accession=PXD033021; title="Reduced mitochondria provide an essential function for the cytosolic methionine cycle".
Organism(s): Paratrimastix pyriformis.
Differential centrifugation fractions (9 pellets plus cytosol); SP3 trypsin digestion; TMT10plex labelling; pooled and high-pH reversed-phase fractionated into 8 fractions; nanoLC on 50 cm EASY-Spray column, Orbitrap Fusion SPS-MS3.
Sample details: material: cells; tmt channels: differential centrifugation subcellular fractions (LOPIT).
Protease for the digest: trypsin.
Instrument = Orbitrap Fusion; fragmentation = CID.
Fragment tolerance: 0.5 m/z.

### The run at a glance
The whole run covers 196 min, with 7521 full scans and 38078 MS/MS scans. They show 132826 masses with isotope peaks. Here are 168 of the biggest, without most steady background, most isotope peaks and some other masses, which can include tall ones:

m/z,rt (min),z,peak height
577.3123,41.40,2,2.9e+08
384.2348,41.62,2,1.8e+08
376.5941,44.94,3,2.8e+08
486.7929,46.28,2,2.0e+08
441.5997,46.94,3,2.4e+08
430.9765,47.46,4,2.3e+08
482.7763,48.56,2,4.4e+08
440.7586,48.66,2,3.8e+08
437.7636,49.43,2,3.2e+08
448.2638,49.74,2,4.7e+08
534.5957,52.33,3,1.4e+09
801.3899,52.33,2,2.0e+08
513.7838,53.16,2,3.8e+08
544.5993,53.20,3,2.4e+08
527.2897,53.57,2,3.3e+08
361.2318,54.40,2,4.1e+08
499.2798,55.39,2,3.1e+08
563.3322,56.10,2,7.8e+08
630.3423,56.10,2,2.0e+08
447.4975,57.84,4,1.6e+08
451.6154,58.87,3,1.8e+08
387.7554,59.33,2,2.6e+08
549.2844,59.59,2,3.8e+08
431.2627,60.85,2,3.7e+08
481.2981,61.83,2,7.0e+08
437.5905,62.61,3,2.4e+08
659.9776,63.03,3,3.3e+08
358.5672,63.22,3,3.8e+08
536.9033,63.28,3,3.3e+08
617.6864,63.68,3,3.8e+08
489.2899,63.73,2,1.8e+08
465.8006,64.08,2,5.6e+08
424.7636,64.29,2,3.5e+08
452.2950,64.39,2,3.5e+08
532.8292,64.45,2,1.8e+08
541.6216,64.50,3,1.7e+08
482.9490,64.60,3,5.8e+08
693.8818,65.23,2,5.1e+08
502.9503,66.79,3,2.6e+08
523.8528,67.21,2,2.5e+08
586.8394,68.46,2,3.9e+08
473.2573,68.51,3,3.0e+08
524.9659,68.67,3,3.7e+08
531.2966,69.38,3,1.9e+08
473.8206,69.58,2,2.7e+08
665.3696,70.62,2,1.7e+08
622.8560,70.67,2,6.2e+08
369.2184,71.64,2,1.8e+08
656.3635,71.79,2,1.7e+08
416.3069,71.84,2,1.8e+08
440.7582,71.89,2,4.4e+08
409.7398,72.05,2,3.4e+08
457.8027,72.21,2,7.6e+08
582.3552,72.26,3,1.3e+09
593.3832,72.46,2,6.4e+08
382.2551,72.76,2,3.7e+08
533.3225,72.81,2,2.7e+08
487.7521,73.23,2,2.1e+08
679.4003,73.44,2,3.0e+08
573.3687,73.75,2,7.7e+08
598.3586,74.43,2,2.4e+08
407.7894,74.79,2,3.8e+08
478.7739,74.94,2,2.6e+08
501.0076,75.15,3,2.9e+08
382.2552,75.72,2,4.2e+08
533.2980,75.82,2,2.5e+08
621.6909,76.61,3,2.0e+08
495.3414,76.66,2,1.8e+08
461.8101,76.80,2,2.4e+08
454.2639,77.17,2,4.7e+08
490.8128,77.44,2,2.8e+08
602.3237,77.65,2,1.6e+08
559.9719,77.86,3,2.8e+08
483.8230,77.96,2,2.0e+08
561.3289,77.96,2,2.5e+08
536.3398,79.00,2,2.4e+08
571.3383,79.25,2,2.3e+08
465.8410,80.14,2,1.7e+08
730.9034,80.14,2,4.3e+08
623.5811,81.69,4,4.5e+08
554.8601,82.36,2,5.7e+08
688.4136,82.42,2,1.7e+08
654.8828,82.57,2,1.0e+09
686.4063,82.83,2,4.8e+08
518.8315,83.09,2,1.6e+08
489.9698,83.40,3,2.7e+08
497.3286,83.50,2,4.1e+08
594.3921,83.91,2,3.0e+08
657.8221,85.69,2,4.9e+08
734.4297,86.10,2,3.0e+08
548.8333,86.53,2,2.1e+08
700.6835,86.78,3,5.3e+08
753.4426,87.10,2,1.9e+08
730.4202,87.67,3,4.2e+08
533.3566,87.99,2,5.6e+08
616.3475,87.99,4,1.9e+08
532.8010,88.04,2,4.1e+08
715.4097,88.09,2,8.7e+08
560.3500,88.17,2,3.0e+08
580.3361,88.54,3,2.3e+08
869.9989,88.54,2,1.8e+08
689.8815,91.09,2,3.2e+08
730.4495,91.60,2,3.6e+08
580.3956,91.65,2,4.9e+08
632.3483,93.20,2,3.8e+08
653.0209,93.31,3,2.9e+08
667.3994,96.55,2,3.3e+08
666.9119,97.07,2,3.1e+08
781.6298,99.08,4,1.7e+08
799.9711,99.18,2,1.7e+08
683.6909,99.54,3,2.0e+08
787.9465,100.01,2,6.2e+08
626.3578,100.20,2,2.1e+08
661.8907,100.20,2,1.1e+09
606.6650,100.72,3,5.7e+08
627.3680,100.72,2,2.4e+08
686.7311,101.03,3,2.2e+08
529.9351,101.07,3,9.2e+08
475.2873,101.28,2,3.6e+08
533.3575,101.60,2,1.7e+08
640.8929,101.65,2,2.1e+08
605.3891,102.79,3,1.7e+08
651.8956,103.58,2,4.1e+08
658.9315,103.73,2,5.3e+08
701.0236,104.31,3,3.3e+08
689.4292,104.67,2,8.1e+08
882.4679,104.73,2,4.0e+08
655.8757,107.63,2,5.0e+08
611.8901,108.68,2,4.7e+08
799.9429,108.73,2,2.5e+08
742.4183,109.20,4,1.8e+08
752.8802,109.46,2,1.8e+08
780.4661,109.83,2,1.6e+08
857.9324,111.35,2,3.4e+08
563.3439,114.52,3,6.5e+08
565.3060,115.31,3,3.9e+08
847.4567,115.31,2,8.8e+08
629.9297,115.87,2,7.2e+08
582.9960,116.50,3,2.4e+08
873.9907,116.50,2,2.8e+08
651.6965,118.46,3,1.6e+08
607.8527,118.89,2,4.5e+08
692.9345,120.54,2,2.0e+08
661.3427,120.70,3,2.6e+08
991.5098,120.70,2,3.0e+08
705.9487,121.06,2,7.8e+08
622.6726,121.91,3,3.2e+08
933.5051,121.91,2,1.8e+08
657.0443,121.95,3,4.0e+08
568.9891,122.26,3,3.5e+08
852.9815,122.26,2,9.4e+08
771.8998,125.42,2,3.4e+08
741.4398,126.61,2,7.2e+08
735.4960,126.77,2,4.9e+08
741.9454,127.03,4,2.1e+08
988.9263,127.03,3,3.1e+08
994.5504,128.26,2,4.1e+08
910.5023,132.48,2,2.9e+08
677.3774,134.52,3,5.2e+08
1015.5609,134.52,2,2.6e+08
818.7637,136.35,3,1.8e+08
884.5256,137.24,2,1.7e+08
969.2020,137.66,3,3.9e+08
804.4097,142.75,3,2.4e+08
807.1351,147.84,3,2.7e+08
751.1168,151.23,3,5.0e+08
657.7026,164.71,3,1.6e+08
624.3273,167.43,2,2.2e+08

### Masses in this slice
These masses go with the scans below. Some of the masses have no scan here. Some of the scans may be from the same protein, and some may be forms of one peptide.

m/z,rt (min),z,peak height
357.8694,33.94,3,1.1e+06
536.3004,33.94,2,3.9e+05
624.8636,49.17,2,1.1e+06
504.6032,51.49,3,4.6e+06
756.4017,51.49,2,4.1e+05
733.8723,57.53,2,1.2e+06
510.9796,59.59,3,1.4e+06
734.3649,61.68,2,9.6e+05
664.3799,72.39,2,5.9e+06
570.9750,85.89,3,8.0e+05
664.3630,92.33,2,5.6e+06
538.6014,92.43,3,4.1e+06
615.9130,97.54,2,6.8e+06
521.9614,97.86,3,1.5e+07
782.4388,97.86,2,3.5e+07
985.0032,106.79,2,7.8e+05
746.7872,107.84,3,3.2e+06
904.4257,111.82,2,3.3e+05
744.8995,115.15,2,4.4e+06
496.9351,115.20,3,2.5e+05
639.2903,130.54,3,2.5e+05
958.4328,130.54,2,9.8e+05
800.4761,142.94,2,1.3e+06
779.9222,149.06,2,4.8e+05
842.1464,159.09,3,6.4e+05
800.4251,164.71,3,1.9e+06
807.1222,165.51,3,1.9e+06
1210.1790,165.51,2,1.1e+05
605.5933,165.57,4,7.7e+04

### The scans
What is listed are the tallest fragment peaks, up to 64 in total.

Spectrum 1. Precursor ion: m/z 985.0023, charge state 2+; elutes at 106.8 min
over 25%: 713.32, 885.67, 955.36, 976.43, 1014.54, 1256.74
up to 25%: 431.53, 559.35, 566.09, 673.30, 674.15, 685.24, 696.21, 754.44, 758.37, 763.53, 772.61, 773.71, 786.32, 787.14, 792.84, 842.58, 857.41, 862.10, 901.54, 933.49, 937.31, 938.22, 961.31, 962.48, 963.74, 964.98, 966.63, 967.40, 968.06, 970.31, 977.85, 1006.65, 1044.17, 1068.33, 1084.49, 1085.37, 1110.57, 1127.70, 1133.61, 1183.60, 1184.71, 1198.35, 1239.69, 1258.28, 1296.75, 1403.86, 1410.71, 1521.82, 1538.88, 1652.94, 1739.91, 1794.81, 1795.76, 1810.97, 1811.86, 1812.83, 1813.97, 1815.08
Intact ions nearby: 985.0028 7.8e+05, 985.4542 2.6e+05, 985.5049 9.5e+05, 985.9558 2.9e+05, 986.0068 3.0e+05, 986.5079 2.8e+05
Identified fragments: 559.35 = b3, 566.09 = y4, 673.30 = b4, 674.15 = b4 isotope, 696.21 = y5-NH3, 713.32 = y5, 758.37 = a5, 786.32 = b5, 787.14 = b5 isotope, 842.58 = y6, 857.41 = a6, 885.67 = b6, 937.31 = y7-H2O, 955.36 = y7, 976.43 = parent-H2O 2+, 1014.54 = b7, 1084.49 = y8, 1085.37 = y8 isotope, 1110.57 = b8-NH3, 1127.70 = b8, 1183.60 = y9, 1184.71 = y9 isotope, 1239.69 = b9-NH3, 1256.74 = b9, 1296.75 = y10, 1403.86 = b10, 1410.71 = y11, 1521.82 = y12-NH3, 1538.88 = y12, 1794.81 = b13, 1795.76 = b13 isotope
Top hit: (tmt)-SNQNLVELEFYNNR
Reliability: almost certain
Protein: Uncharacterized protein (PAPYR_5058, A0ABQ8UKQ4)

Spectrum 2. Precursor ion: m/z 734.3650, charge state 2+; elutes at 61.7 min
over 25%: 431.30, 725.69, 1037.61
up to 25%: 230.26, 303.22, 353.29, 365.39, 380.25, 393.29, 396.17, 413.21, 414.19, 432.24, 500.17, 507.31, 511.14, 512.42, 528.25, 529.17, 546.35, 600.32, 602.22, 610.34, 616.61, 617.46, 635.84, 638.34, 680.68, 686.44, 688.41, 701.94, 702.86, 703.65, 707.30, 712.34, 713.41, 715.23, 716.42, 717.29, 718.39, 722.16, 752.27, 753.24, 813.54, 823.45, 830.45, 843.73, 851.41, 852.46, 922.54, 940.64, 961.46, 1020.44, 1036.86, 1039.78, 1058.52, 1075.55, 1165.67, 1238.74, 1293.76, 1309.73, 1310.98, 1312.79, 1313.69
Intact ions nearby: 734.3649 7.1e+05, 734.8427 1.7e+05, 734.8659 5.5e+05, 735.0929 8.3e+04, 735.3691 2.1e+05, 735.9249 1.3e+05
Identified fragments: 303.22 = y2, 365.39 = a1, 393.29 = b1, 413.21 = y3-H2O, 431.30 = y3, 432.24 = y3 isotope, 507.31 = b2, 528.25 = y4-H2O, 546.35 = y4, 600.32 = y5-NH3, 610.34 = a3, 617.46 = y5, 638.34 = b3, 716.42 = y6, 725.69 = parent-H2O 2+, 752.27 = b4, 823.45 = a5, 830.45 = y7, 851.41 = b5, 852.46 = b5 isotope, 922.54 = b6, 961.46 = y8, 1020.44 = b7-NH3, 1037.61 = b7, 1058.52 = y9-NH3, 1075.55 = y9, 1165.67 = b8, 1293.76 = b9
Top hit: (tmt)-YNMNVAN(deam)QQR
Reliability: almost certain
Protein: MFS transporter (PAPYR_7197, A0ABQ8UI42)

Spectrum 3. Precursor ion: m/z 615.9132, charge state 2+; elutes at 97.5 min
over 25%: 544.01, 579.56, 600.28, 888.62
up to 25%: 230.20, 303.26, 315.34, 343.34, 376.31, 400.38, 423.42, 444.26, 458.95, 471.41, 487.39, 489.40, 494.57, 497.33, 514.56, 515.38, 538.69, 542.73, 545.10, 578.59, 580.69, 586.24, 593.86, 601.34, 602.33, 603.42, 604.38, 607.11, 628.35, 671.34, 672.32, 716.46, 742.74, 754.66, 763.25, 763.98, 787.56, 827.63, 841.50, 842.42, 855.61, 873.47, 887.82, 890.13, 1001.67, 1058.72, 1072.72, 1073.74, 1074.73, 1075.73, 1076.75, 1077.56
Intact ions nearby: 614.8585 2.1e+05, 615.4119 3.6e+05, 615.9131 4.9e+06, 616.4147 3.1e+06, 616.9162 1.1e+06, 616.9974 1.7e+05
Identified fragments: 315.34 = a1, 343.34 = b1, 376.31 = y1, 444.26 = b2, 487.39 = a3, 489.40 = y2, 497.33 = b3-H2O, 515.38 = b3, 603.42 = y3, 604.38 = y3 isotope, 607.11 = parent-H2O 2+, 628.35 = b4, 716.46 = y4, 787.56 = y5, 855.61 = b6, 888.62 = y6
Top hit: (tmt)-ITAINIK(tmt)
Reliability: almost certain
Protein: Uncharacterized protein (PAPYR_5058, A0ABQ8UKQ4)

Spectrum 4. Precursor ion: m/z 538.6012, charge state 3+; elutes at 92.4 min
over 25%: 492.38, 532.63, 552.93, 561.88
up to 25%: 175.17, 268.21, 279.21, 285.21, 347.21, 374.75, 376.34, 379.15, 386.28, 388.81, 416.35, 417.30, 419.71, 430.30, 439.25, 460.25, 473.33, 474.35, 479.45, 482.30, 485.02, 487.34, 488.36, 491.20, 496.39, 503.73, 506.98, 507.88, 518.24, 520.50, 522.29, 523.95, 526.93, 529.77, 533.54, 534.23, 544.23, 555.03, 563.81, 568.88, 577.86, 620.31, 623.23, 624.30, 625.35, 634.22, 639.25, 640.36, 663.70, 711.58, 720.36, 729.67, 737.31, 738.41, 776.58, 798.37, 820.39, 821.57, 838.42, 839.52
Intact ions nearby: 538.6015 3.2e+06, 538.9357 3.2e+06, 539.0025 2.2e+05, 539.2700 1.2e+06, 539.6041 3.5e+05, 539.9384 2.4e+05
Identified fragments: 175.17 = y1, 347.21 = y3, 388.81 = b4 2+, 439.25 = b5 2+, 460.25 = y4, 488.36 = y8 2+, 492.38 = b2, 496.39 = b6 2+, 532.63 = parent-H2O 3+, 552.93 = y9-H2O 2+, 561.88 = y9 2+, 577.86 = b7 2+, 623.23 = y5, 624.30 = y5 isotope, 639.25 = b3, 640.36 = b3 isotope, 711.58 = b10-H2O 2+, 720.36 = b10 2+ or y6-NH3, 737.31 = y6, 738.41 = y6 isotope, 820.39 = y7-H2O, 821.57 = y7-H2O isotope, 838.42 = y7, 839.52 = y7 isotope
Top hit: (tmt)-FDFHTNYIGDR
Reliability: almost certain
Protein: Uncharacterized protein (PAPYR_5058, A0ABQ8UKQ4)

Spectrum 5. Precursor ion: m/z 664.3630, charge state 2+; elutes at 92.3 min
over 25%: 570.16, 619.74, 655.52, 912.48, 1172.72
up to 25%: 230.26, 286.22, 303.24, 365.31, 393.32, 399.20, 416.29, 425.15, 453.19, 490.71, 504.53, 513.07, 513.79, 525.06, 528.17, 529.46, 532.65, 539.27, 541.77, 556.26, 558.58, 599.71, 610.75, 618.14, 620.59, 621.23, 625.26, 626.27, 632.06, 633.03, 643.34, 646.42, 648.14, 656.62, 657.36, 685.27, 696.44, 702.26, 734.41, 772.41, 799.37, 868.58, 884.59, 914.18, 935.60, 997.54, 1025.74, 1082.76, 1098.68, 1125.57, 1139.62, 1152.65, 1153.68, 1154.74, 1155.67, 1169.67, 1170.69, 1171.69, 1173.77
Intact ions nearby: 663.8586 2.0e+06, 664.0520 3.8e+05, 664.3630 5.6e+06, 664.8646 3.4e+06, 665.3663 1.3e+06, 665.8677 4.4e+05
Identified fragments: 286.22 = y3-NH3, 303.24 = y3, 365.31 = a1, 393.32 = b1, 416.29 = y4, 529.46 = y5, 556.26 = b2, 626.27 = y6-NH3, 643.34 = y6, 655.52 = parent-H2O 2+, 685.27 = b3, 772.41 = y7, 799.37 = b4, 884.59 = a5, 912.48 = b5, 935.60 = y8, 1025.74 = b6, 1082.76 = b7, 1153.68 = b8, 1154.74 = b8 isotope
Top hit: (tmt)-YYENLIGAR
Reliability: almost certain
Protein: Dynein heavy chain 5 (PAPYR_5946, A0ABQ8UM14)

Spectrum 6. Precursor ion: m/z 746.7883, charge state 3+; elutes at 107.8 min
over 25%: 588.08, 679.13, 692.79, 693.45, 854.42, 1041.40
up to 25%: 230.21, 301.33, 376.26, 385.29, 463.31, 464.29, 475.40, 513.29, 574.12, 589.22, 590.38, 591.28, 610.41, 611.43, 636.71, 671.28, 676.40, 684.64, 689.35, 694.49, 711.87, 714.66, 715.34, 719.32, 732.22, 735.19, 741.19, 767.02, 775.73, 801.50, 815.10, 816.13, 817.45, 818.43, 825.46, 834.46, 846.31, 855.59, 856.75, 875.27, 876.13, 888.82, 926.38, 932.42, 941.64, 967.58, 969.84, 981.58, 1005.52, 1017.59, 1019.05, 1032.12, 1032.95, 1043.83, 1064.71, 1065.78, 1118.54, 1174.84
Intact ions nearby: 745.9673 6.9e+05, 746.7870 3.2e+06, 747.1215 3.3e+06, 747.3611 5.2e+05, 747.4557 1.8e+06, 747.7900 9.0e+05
Identified fragments: 301.33 = b1, 376.26 = y1, 463.31 = y2, 464.29 = y2 isotope, 588.08 = b7 2+, 590.38 = b4, 591.28 = b4 isotope, 610.41 = y3, 611.43 = y3 isotope, 689.35 = b5, 692.79 = b9 2+, 711.87 = y8 2+, 815.10 = b11 2+, 817.45 = b6, 818.43 = b6 isotope, 854.42 = y5, 855.59 = y5 isotope, 967.58 = y6, 969.84 = y13 2+, 1064.71 = y7, 1174.84 = b7
Top hit: (tmt)-ASTTVQK(tmt)PLPFFSK(tmt)
Reliability: almost certain
Protein: Hydrogenase maturase HydF (M4QSK6)

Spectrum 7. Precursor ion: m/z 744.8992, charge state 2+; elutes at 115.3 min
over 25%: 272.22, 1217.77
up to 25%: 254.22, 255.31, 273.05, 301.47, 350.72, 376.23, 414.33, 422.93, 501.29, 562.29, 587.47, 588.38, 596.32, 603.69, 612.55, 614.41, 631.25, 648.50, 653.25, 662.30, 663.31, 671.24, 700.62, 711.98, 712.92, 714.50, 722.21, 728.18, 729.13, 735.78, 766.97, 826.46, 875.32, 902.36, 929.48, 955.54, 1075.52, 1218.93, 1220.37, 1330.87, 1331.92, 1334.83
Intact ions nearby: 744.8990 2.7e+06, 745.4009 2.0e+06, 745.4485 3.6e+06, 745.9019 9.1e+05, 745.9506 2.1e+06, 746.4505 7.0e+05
Identified fragments: 272.22 = y2, 414.33 = b2, 614.41 = b4, 735.78 = parent-H2O 2+, 826.46 = b6, 875.32 = y7, 955.54 = b7, 1217.77 = b9, 1218.93 = b9 isotope
Top hit: (tmt)-AISLPDEFDPR
Reliability: almost certain
Protein: Cathepsin B (PAPYR_4682, A0ABQ8UM78)

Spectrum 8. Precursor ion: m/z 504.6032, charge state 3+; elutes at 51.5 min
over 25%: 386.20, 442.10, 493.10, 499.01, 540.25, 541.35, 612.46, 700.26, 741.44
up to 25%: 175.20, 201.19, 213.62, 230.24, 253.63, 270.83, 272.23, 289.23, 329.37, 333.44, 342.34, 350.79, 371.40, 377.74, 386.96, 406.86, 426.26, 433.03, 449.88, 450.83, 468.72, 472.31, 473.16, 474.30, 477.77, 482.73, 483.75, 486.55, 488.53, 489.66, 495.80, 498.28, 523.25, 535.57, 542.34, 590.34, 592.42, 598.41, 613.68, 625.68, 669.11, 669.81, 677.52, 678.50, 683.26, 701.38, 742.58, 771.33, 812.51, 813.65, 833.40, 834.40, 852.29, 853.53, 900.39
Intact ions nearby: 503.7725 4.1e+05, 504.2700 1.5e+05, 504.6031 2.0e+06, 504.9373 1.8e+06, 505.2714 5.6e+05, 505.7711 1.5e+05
Identified fragments: 175.20 = y1, 213.62 = y3 2+, 289.23 = y2, 329.37 = b1, 350.79 = y5 2+, 371.40 = b5 2+, 386.20 = y6 2+, 406.86 = b6 2+, 426.26 = y3, 450.83 = y7 2+, 486.55 = y8 2+ or b7 2+, 540.25 = y4, 541.35 = b3, 542.34 = b3 isotope, 592.42 = y10 2+, 612.46 = b4 or b9 2+, 683.26 = y5-NH3, 700.26 = y5, 701.38 = y5 isotope, 741.44 = b5, 742.58 = b5 isotope, 771.33 = y6, 812.51 = b6, 813.65 = b6 isotope, 900.39 = y7
Top hit: (tmt)-VLVAEAC(cam)NHNR
Reliability: almost certain
Protein: Hydrogenase maturase HydF (M4QSK6)

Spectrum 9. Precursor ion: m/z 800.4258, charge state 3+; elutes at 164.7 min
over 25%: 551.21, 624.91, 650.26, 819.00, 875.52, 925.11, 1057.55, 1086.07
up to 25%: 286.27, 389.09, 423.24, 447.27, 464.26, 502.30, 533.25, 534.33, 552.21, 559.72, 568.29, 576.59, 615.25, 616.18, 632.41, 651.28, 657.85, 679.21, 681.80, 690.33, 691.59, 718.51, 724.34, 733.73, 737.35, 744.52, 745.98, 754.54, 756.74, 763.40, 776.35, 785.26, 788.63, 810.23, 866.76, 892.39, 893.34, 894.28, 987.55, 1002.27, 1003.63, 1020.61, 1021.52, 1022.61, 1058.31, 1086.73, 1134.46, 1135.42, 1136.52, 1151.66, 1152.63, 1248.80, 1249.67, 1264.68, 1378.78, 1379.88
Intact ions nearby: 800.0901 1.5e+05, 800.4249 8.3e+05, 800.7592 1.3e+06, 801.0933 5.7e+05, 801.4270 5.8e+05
Identified fragments: 286.27 = y3, 423.24 = y4, 464.26 = b2, 533.25 = b3-H2O or y5-H2O, 534.33 = y5-NH3 or b3-NH3, 551.21 = y5 or b3, 624.91 = b10 2+, 650.26 = y6 or b4, 690.33 = b11 2+ or y12 2+, 737.35 = b5, 763.40 = y7, 776.35 = b6-H2O, 819.00 = b13 2+, 875.52 = y16 2+ or b14 2+, 892.39 = y8, 893.34 = b7, 894.28 = b7 isotope, 925.11 = y17 2+ or b15 2+, 1020.61 = y9, 1021.52 = b8, 1022.61 = b8 isotope, 1057.55 = b17 2+, 1086.07 = b18 2+, 1135.42 = b9, 1136.52 = b9 isotope, 1151.66 = y10, 1152.63 = y10 isotope, 1248.80 = b10, 1249.67 = b10 isotope, 1264.68 = y11, 1378.78 = y12, 1379.88 = b11
Top hit: (tmt)-AYSVSGVQNIMQELVQHGPL
Reliability: almost certain
Protein: Cathepsin B (PAPYR_4682, A0ABQ8UM78)

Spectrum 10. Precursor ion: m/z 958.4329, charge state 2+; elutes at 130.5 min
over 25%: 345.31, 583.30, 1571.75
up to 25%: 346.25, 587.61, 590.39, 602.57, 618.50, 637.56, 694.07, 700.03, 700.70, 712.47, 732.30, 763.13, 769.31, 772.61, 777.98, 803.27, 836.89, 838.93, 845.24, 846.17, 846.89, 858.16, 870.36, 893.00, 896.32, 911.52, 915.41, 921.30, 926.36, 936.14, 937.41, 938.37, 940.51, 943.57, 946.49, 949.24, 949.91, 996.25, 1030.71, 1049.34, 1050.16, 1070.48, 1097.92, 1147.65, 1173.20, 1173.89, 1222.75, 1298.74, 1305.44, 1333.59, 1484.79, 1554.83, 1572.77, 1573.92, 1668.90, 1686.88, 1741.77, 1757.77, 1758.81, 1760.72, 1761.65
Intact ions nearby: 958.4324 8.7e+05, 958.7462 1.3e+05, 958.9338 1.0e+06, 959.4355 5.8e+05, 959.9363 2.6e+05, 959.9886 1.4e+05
Identified fragments: 345.31 = b1, 583.30 = y5, 590.39 = a3, 618.50 = b3, 712.47 = y6, 732.30 = b4, 769.31 = y7, 937.41 = y8-H2O, 938.37 = y8-NH3, 943.57 = b6-H2O, 949.24 = parent-H2O 2+, 1070.48 = y9, 1147.65 = b7, 1298.74 = y11, 1333.59 = b9, 1484.79 = y12, 1571.75 = y13, 1572.77 = y13 isotope, 1741.77 = b13
Top hit: (tmt)-N(deam)SWNNDWGEGGFFR
Reliability: almost certain
Protein: Cathepsin B (PAPYR_4682, A0ABQ8UM78)

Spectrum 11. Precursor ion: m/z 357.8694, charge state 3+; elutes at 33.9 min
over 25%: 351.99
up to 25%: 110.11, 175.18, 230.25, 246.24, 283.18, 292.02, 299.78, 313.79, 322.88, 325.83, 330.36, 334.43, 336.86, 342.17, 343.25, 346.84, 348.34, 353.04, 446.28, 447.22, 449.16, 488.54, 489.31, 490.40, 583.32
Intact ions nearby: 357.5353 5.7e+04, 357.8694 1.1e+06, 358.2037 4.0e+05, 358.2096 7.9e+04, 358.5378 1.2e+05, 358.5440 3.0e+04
Identified fragments: 110.11 = Imm-H, 175.18 = y1, 313.79 = b3 2+, 348.34 = b4-H2O 2+, 351.99 = parent-H2O 3+, 446.28 = y4, 447.22 = y4 isotope, 489.31 = b2, 490.40 = b2 isotope
Top hit: (tmt)-QMHSLAR
Reliability: highly likely
Protein: Dynein heavy chain 5 (PAPYR_5946, A0ABQ8UM14)

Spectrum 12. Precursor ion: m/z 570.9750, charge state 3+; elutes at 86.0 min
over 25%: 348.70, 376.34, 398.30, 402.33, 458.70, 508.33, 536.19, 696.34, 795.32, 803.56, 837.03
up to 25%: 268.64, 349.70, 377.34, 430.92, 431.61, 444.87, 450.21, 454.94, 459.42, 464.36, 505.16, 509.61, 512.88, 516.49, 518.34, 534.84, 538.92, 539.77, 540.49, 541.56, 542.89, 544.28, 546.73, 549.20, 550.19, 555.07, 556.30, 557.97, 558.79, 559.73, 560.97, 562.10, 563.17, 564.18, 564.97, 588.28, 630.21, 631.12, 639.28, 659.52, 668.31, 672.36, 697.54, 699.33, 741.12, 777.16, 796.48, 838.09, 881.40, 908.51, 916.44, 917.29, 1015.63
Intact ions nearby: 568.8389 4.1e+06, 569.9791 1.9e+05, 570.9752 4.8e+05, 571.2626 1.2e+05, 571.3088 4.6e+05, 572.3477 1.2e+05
Identified fragments: 348.70 = y3 2+, 376.34 = y1, 377.34 = y1 isotope, 398.30 = y4 2+, 402.33 = a2 or b5 2+, 454.94 = y5 2+, 458.70 = b6 2+, 508.33 = b7 2+, 516.49 = a3, 518.34 = y2-H2O, 536.19 = y2, 544.28 = b3, 564.97 = parent-H2O 3+, 588.28 = b8 2+, 668.31 = b9 2+, 672.36 = b4, 696.34 = y3, 795.32 = y4, 796.48 = y4 isotope, 803.56 = b5, 908.51 = y5, 916.44 = b6, 917.29 = b6 isotope, 1015.63 = b7
Top hit: (tmt)-VTNQMIVC(cam)C(cam)K(tmt)
Reliability: almost certain
Protein: Dynein heavy chain 5 (PAPYR_5946, A0ABQ8UM14)

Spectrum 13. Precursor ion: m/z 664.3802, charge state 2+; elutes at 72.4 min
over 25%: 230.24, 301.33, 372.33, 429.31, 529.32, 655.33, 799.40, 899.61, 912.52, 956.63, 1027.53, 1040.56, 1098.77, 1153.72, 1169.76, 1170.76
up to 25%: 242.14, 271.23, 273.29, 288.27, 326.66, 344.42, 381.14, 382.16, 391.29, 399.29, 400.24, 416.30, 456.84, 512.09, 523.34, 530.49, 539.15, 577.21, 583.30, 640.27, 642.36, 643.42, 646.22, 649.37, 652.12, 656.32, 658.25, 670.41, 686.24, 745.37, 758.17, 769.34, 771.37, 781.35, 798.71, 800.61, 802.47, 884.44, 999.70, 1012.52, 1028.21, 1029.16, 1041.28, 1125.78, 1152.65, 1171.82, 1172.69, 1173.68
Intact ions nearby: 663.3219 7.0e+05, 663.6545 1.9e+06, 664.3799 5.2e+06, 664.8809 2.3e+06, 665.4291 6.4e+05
Identified fragments: 271.23 = y2-NH3, 273.29 = a1, 288.27 = y2, 301.33 = b1, 344.42 = a2, 372.33 = b2, 399.29 = y3-NH3, 416.30 = y3, 429.31 = b3, 529.32 = y4, 530.49 = y4 isotope, 583.30 = b5, 640.27 = y5-H2O, 642.36 = a6, 655.33 = parent-H2O 2+, 670.41 = b6, 745.37 = y6, 771.37 = a7, 781.35 = b7-H2O, 799.40 = b7, 802.47 = y7, 899.61 = y8, 912.52 = b8, 956.63 = y9, 1027.53 = y10, 1040.56 = b9, 1153.72 = b10
Top hit: (tmt)-AAGPGSELQLR
Reliability: almost certain
Protein: Hydrogenase maturase HydF (M4QSK6)

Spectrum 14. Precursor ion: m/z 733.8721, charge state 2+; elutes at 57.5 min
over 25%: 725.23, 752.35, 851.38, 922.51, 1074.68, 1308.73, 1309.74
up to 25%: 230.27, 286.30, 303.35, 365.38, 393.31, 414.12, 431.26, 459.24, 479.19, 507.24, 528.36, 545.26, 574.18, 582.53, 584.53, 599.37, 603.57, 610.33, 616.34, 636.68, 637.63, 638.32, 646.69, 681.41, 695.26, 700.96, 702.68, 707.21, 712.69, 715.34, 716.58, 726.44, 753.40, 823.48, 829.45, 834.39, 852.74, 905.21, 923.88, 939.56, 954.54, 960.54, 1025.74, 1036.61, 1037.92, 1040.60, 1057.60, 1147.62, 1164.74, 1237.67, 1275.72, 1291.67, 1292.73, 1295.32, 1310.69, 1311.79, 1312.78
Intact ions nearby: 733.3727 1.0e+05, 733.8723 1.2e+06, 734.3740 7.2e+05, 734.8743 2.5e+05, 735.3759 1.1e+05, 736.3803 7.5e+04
Against scan 2, this peptide measures about 0.99 Da lighter. Shared peaks include that scan's b1, b2, b3, b4, b5, b6, y2 and y3.
Identified fragments: 286.30 = y2-NH3, 303.35 = y2, 365.38 = a1, 393.31 = b1, 431.26 = y3, 479.19 = a2, 507.24 = b2, 528.36 = y4-NH3, 545.26 = y4, 599.37 = y5-NH3, 610.33 = a3, 616.34 = y5, 638.32 = b3, 715.34 = y6, 725.23 = parent-H2O 2+, 752.35 = b4, 753.40 = b4 isotope, 823.48 = a5, 829.45 = y7, 834.39 = b5-NH3, 851.38 = b5, 922.51 = b6, 960.54 = y8, 1036.61 = b7, 1057.60 = y9-NH3, 1074.68 = y9, 1147.62 = b8-NH3, 1164.74 = b8, 1275.72 = b9-NH3, 1292.73 = b9
Top hit: (tmt)-YNMNVANQQR
Reliability: almost certain
Protein: MFS transporter (PAPYR_7197, A0ABQ8UI42)

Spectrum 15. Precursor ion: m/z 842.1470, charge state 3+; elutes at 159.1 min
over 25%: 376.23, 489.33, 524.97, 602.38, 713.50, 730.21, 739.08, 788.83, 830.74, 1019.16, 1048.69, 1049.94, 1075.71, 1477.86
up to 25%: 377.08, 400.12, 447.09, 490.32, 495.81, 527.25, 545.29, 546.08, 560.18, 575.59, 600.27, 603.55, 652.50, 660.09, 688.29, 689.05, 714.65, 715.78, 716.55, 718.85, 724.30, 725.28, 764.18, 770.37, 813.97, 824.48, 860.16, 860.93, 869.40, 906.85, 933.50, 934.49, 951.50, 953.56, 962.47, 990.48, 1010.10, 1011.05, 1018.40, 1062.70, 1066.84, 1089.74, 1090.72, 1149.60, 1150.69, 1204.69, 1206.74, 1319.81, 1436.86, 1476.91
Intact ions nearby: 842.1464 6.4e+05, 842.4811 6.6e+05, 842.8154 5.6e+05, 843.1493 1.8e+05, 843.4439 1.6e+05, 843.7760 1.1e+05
Identified fragments: 376.23 = y1, 377.08 = y1 isotope, 400.12 = b2, 489.33 = y2, 490.32 = y2 isotope, 495.81 = b8 2+, 524.97 = y6 2+, 545.29 = b9 2+, 575.59 = y7 2+, 600.27 = b4, 602.38 = y3, 603.55 = y3 isotope, 660.09 = b11 2+, 688.29 = b12 2+, 713.50 = b5, 714.65 = b5 isotope, 718.85 = y10 2+, 730.21 = b13-H2O 2+, 739.08 = b13 2+, 770.37 = b6 or y4-H2O, 860.16 = b15-H2O 2+, 933.50 = b7, 951.50 = y5, 962.47 = b16 2+ or a8, 990.48 = b8, 1048.69 = y6, 1089.74 = b9, 1090.72 = b9 isotope, 1149.60 = y7, 1204.69 = b10, 1206.74 = y8, 1476.91 = b13, 1477.86 = b13 isotope
Top hit: (tmt)-AVSLIGYGVDNGTPYWLLK(tmt)
Reliability: almost certain
Protein: Cathepsin B (PAPYR_4682, A0ABQ8UM78)

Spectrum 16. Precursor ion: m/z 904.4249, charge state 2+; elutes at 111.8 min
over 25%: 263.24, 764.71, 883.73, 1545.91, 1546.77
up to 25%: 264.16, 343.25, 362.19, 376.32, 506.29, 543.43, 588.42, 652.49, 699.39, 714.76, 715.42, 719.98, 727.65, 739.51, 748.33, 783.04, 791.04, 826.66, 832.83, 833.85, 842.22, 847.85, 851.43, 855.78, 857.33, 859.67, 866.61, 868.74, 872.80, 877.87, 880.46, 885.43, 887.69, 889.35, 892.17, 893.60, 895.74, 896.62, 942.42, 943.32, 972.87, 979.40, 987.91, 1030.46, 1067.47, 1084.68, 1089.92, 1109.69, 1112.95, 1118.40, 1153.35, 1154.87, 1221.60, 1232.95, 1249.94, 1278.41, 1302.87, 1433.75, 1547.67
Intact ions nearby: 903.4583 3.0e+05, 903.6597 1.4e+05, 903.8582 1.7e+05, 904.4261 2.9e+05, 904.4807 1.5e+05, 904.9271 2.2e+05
Identified fragments: 263.24 = y2, 362.19 = y3, 506.29 = y5, 895.74 = parent-H2O 2+, 1118.40 = b8 or y11, 1302.87 = b10, 1545.91 = b13
Top hit: (tmt)-NEC(cam)GIEGEIAGSVPM(ox)
Reliability: highly likely
Protein: Cathepsin B (PAPYR_4682, A0ABQ8UM78)

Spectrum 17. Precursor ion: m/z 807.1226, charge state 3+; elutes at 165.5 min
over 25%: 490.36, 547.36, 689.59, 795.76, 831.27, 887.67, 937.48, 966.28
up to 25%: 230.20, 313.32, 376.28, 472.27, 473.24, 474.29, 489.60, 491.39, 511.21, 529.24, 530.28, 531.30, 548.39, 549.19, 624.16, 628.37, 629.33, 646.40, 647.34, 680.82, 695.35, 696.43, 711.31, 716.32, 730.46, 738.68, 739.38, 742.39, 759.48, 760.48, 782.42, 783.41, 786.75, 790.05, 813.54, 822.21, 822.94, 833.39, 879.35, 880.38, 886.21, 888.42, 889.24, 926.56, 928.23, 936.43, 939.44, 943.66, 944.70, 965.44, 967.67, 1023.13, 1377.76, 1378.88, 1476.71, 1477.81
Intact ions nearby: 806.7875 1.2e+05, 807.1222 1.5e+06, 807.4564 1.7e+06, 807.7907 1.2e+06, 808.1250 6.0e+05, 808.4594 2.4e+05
Identified fragments: 376.28 = y1, 473.24 = y2-NH3, 474.29 = y2-NH3 isotope, 490.36 = y2, 491.39 = y2 isotope, 529.24 = y3-H2O, 530.28 = y3-NH3, 531.30 = y3-NH3 isotope, 547.36 = y3, 548.39 = y3 isotope, 628.37 = y4-H2O, 629.33 = y4-NH3, 646.40 = y4, 647.34 = y4 isotope, 689.59 = b10 2+, 716.32 = b4, 738.68 = b11 2+, 759.48 = y5, 760.48 = y5 isotope, 795.76 = b12 2+, 831.27 = b13 2+, 879.35 = b5, 880.38 = b5 isotope, 887.67 = b14 2+, 937.48 = b15 2+, 943.66 = y7, 944.70 = y7 isotope, 965.44 = b16 2+, 1476.71 = b11, 1477.81 = b11 isotope
Top hit: (tmt)-DLEEYSPSNLVIALVGNK(tmt)
Reliability: almost certain
Protein: Ras-related protein Rab-2B (PAPYR_5833, A0ABQ8UGR3)

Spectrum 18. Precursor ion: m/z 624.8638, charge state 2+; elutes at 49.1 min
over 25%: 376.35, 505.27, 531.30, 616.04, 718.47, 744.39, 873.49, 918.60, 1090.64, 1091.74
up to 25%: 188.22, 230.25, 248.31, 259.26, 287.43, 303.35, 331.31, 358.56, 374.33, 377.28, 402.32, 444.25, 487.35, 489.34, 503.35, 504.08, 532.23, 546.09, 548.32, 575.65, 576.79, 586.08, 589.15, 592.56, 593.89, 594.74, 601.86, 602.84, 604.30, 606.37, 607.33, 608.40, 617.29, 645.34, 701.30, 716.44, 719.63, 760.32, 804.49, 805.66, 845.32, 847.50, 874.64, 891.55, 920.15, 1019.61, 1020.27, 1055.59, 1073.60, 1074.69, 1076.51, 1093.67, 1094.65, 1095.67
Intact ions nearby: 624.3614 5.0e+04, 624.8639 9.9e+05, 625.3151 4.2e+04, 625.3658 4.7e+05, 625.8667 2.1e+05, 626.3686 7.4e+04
Identified fragments: 303.35 = a1, 331.31 = b1, 374.33 = a2, 376.35 = y1, 377.28 = y1 isotope, 402.32 = b2, 487.35 = y2-H2O, 503.35 = a3, 505.27 = y2, 531.30 = b3, 532.23 = b3 isotope, 604.30 = y3, 616.04 = parent-H2O 2+, 645.34 = b4, 716.44 = a5, 718.47 = y4, 719.63 = y4 isotope, 744.39 = b5, 847.50 = y5, 873.49 = b6, 874.64 = b6 isotope, 918.60 = y6
Top hit: (tmt)-TAENVEK(tmt)
Reliability: almost certain
Protein: Ras-related protein Rab-2B (PAPYR_5833, A0ABQ8UGR3)

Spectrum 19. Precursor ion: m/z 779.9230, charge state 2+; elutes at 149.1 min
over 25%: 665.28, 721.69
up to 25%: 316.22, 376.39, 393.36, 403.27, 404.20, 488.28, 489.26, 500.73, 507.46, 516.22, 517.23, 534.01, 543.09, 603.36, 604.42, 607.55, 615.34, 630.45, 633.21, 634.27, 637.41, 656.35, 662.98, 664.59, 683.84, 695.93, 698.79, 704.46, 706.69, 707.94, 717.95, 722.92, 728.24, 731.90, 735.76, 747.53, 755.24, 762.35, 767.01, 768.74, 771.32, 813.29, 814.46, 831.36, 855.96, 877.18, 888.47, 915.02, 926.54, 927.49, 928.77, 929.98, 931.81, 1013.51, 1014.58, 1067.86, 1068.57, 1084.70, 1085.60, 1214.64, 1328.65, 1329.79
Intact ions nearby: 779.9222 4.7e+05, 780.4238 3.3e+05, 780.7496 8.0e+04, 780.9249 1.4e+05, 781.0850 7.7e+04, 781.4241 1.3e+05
Identified fragments: 489.26 = b3, 603.36 = b4, 633.21 = y6, 634.27 = y6 isotope, 813.29 = b6, 926.54 = b7, 1013.51 = b8, 1014.58 = b8 isotope, 1084.70 = b9, 1328.65 = b11
Top hit: (tmt)-GAMNPIISAEDIV
Reliability: highly likely
Protein: Cathepsin B (PAPYR_4682, A0ABQ8UM78)

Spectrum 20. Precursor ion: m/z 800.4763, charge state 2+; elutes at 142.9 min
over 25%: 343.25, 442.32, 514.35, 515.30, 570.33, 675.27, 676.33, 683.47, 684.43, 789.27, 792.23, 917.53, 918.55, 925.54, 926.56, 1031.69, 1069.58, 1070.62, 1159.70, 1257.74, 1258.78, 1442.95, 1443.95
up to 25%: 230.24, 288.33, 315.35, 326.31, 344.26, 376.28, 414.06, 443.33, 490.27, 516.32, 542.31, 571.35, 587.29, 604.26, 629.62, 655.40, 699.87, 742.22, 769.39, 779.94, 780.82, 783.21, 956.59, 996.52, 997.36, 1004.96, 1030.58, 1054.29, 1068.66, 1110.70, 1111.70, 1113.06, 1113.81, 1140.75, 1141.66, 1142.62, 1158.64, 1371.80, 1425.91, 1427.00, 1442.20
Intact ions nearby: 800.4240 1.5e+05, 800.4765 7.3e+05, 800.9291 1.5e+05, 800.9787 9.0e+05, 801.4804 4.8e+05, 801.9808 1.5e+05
Identified fragments: 315.35 = a1, 343.25 = y3 or b1, 442.32 = b2, 490.27 = y4, 542.31 = a3, 570.33 = b3, 587.29 = y5-NH3, 604.26 = y5, 629.62 = y11 2+, 655.40 = a4, 675.27 = y6, 683.47 = b4, 917.53 = y8, 925.54 = b6, 996.52 = b7, 1030.58 = y9, 1110.70 = b8, 1140.75 = y10-H2O, 1158.64 = y10, 1257.74 = y11, 1425.91 = b11
Top hit: (tmt)-LVQLIEANFPAR
Reliability: almost certain
Protein: Hydrogenase maturase HydF (M4QSK6)

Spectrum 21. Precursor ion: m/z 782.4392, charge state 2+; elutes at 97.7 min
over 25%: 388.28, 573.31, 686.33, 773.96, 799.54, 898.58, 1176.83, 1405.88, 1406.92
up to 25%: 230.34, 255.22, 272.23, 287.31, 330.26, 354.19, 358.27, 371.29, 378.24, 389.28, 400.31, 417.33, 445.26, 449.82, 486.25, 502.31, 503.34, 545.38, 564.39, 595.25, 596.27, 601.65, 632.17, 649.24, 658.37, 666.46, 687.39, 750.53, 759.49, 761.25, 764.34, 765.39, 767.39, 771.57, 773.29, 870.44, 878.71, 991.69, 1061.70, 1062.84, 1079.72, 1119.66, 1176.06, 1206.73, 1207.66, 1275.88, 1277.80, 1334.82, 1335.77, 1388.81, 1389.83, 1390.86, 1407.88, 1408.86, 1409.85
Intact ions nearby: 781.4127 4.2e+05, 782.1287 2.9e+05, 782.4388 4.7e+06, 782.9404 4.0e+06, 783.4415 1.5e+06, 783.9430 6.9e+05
Identified fragments: 272.23 = y2-NH3, 287.31 = b1, 330.26 = a2, 358.27 = b2, 371.29 = y3-NH3, 388.28 = y3, 389.28 = y3 isotope, 417.33 = a3, 445.26 = b3, 486.25 = y4-NH3, 502.31 = b4, 503.34 = y4, 545.38 = a5, 573.31 = b5, 666.46 = y5, 686.33 = b6, 687.39 = b6 isotope, 765.39 = y6, 771.57 = a7, 773.29 = parent-H2O 2+, 799.54 = b7, 878.71 = y7, 898.58 = b8, 991.69 = y8, 1061.70 = b9, 1062.84 = b9 isotope, 1119.66 = y10, 1176.83 = b10, 1206.73 = y11, 1207.66 = y11 isotope, 1275.88 = b11, 1277.80 = y12, 1389.83 = b12, 1390.86 = b12 isotope
Top hit: (tmt)-GASGALLVYDVNR
Reliability: almost certain
Protein: Ras-related protein Rab-2B (PAPYR_5833, A0ABQ8UGR3)

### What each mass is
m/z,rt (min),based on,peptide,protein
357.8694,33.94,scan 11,(tmt)-QMHSLAR,Dynein heavy chain 5 (A0ABQ8UM14)
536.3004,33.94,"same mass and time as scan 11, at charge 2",(tmt)-QMHSLAR,Dynein heavy chain 5 (A0ABQ8UM14)
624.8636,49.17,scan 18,(tmt)-TAENVEK(tmt),Ras-related protein Rab-2B (A0ABQ8UGR3)
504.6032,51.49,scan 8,(tmt)-VLVAEAC(cam)NHNR,Hydrogenase maturase HydF (M4QSK6)
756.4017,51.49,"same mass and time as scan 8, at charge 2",(tmt)-VLVAEAC(cam)NHNR,Hydrogenase maturase HydF (M4QSK6)
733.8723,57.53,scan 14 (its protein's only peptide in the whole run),(tmt)-YNMNVANQQR,MFS transporter (A0ABQ8UI42) (rests on one peptide)
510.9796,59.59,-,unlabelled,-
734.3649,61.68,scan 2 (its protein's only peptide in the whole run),(tmt)-YNMNVAN(deam)QQR,MFS transporter (A0ABQ8UI42) (rests on one peptide)
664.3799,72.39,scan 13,(tmt)-AAGPGSELQLR,Hydrogenase maturase HydF (M4QSK6)
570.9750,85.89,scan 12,(tmt)-VTNQMIVC(cam)C(cam)K(tmt),Dynein heavy chain 5 (A0ABQ8UM14)
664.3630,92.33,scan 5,(tmt)-YYENLIGAR,Dynein heavy chain 5 (A0ABQ8UM14)
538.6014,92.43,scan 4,(tmt)-FDFHTNYIGDR,Uncharacterized protein (A0ABQ8UKQ4)
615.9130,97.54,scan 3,(tmt)-ITAINIK(tmt),Uncharacterized protein (A0ABQ8UKQ4)
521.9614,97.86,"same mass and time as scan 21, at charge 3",(tmt)-GASGALLVYDVNR,Ras-related protein Rab-2B (A0ABQ8UGR3)
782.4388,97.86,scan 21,(tmt)-GASGALLVYDVNR,Ras-related protein Rab-2B (A0ABQ8UGR3)
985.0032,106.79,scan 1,(tmt)-SNQNLVELEFYNNR,Uncharacterized protein (A0ABQ8UKQ4)
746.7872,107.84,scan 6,(tmt)-ASTTVQK(tmt)PLPFFSK(tmt),Hydrogenase maturase HydF (M4QSK6)
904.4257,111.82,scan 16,(tmt)-NEC(cam)GIEGEIAGSVPM(ox),Cathepsin B (A0ABQ8UM78)
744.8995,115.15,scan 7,(tmt)-AISLPDEFDPR,Cathepsin B (A0ABQ8UM78)
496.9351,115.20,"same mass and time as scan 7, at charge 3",(tmt)-AISLPDEFDPR,Cathepsin B (A0ABQ8UM78)
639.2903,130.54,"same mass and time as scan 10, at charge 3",(tmt)-N(deam)SWNNDWGEGGFFR,Cathepsin B (A0ABQ8UM78)
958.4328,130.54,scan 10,(tmt)-N(deam)SWNNDWGEGGFFR,Cathepsin B (A0ABQ8UM78)
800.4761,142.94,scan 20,(tmt)-LVQLIEANFPAR,Hydrogenase maturase HydF (M4QSK6)
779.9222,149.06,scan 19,(tmt)-GAMNPIISAEDIV,Cathepsin B (A0ABQ8UM78)
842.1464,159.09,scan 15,(tmt)-AVSLIGYGVDNGTPYWLLK(tmt),Cathepsin B (A0ABQ8UM78)
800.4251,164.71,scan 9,(tmt)-AYSVSGVQNIMQELVQHGPL,Cathepsin B (A0ABQ8UM78)
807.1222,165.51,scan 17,(tmt)-DLEEYSPSNLVIALVGNK(tmt),Ras-related protein Rab-2B (A0ABQ8UGR3)
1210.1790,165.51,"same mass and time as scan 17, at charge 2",(tmt)-DLEEYSPSNLVIALVGNK(tmt),Ras-related protein Rab-2B (A0ABQ8UGR3)
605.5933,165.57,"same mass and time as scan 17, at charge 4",(tmt)-DLEEYSPSNLVIALVGNK(tmt),Ras-related protein Rab-2B (A0ABQ8UGR3)

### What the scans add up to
- Scans 1, 3 and 4: 3 peptides of Uncharacterized protein (PAPYR_5058, A0ABQ8UKQ4). These scans cover residues 40-50, 65-71 and 117-130 of its 151 residues.
- Scans 5, 11 and 12: 3 peptides of Dynein heavy chain 5 (PAPYR_5946, A0ABQ8UM14). These scans cover residues 232-240, 360-366 and 381-390 of its 512 residues.
- Scans 6, 8, 13 and 20: 4 peptides of Hydrogenase maturase HydF (M4QSK6). These scans cover residues 25-38, 59-69, 271-282 and 434-444 of its 548 residues.
- Scans 7, 9, 10, 15, 16 and 19: 6 peptides of Cathepsin B (PAPYR_4682, A0ABQ8UM78). These scans cover residues 77-87, 128-140, 237-256, 286-318 and 324-338 of its 338 residues.
- Scans 17, 18 and 21: 3 peptides of Ras-related protein Rab-2B (PAPYR_5833, A0ABQ8UGR3). These scans cover residues 77-89, 102-119 and 150-156 of its 202 residues.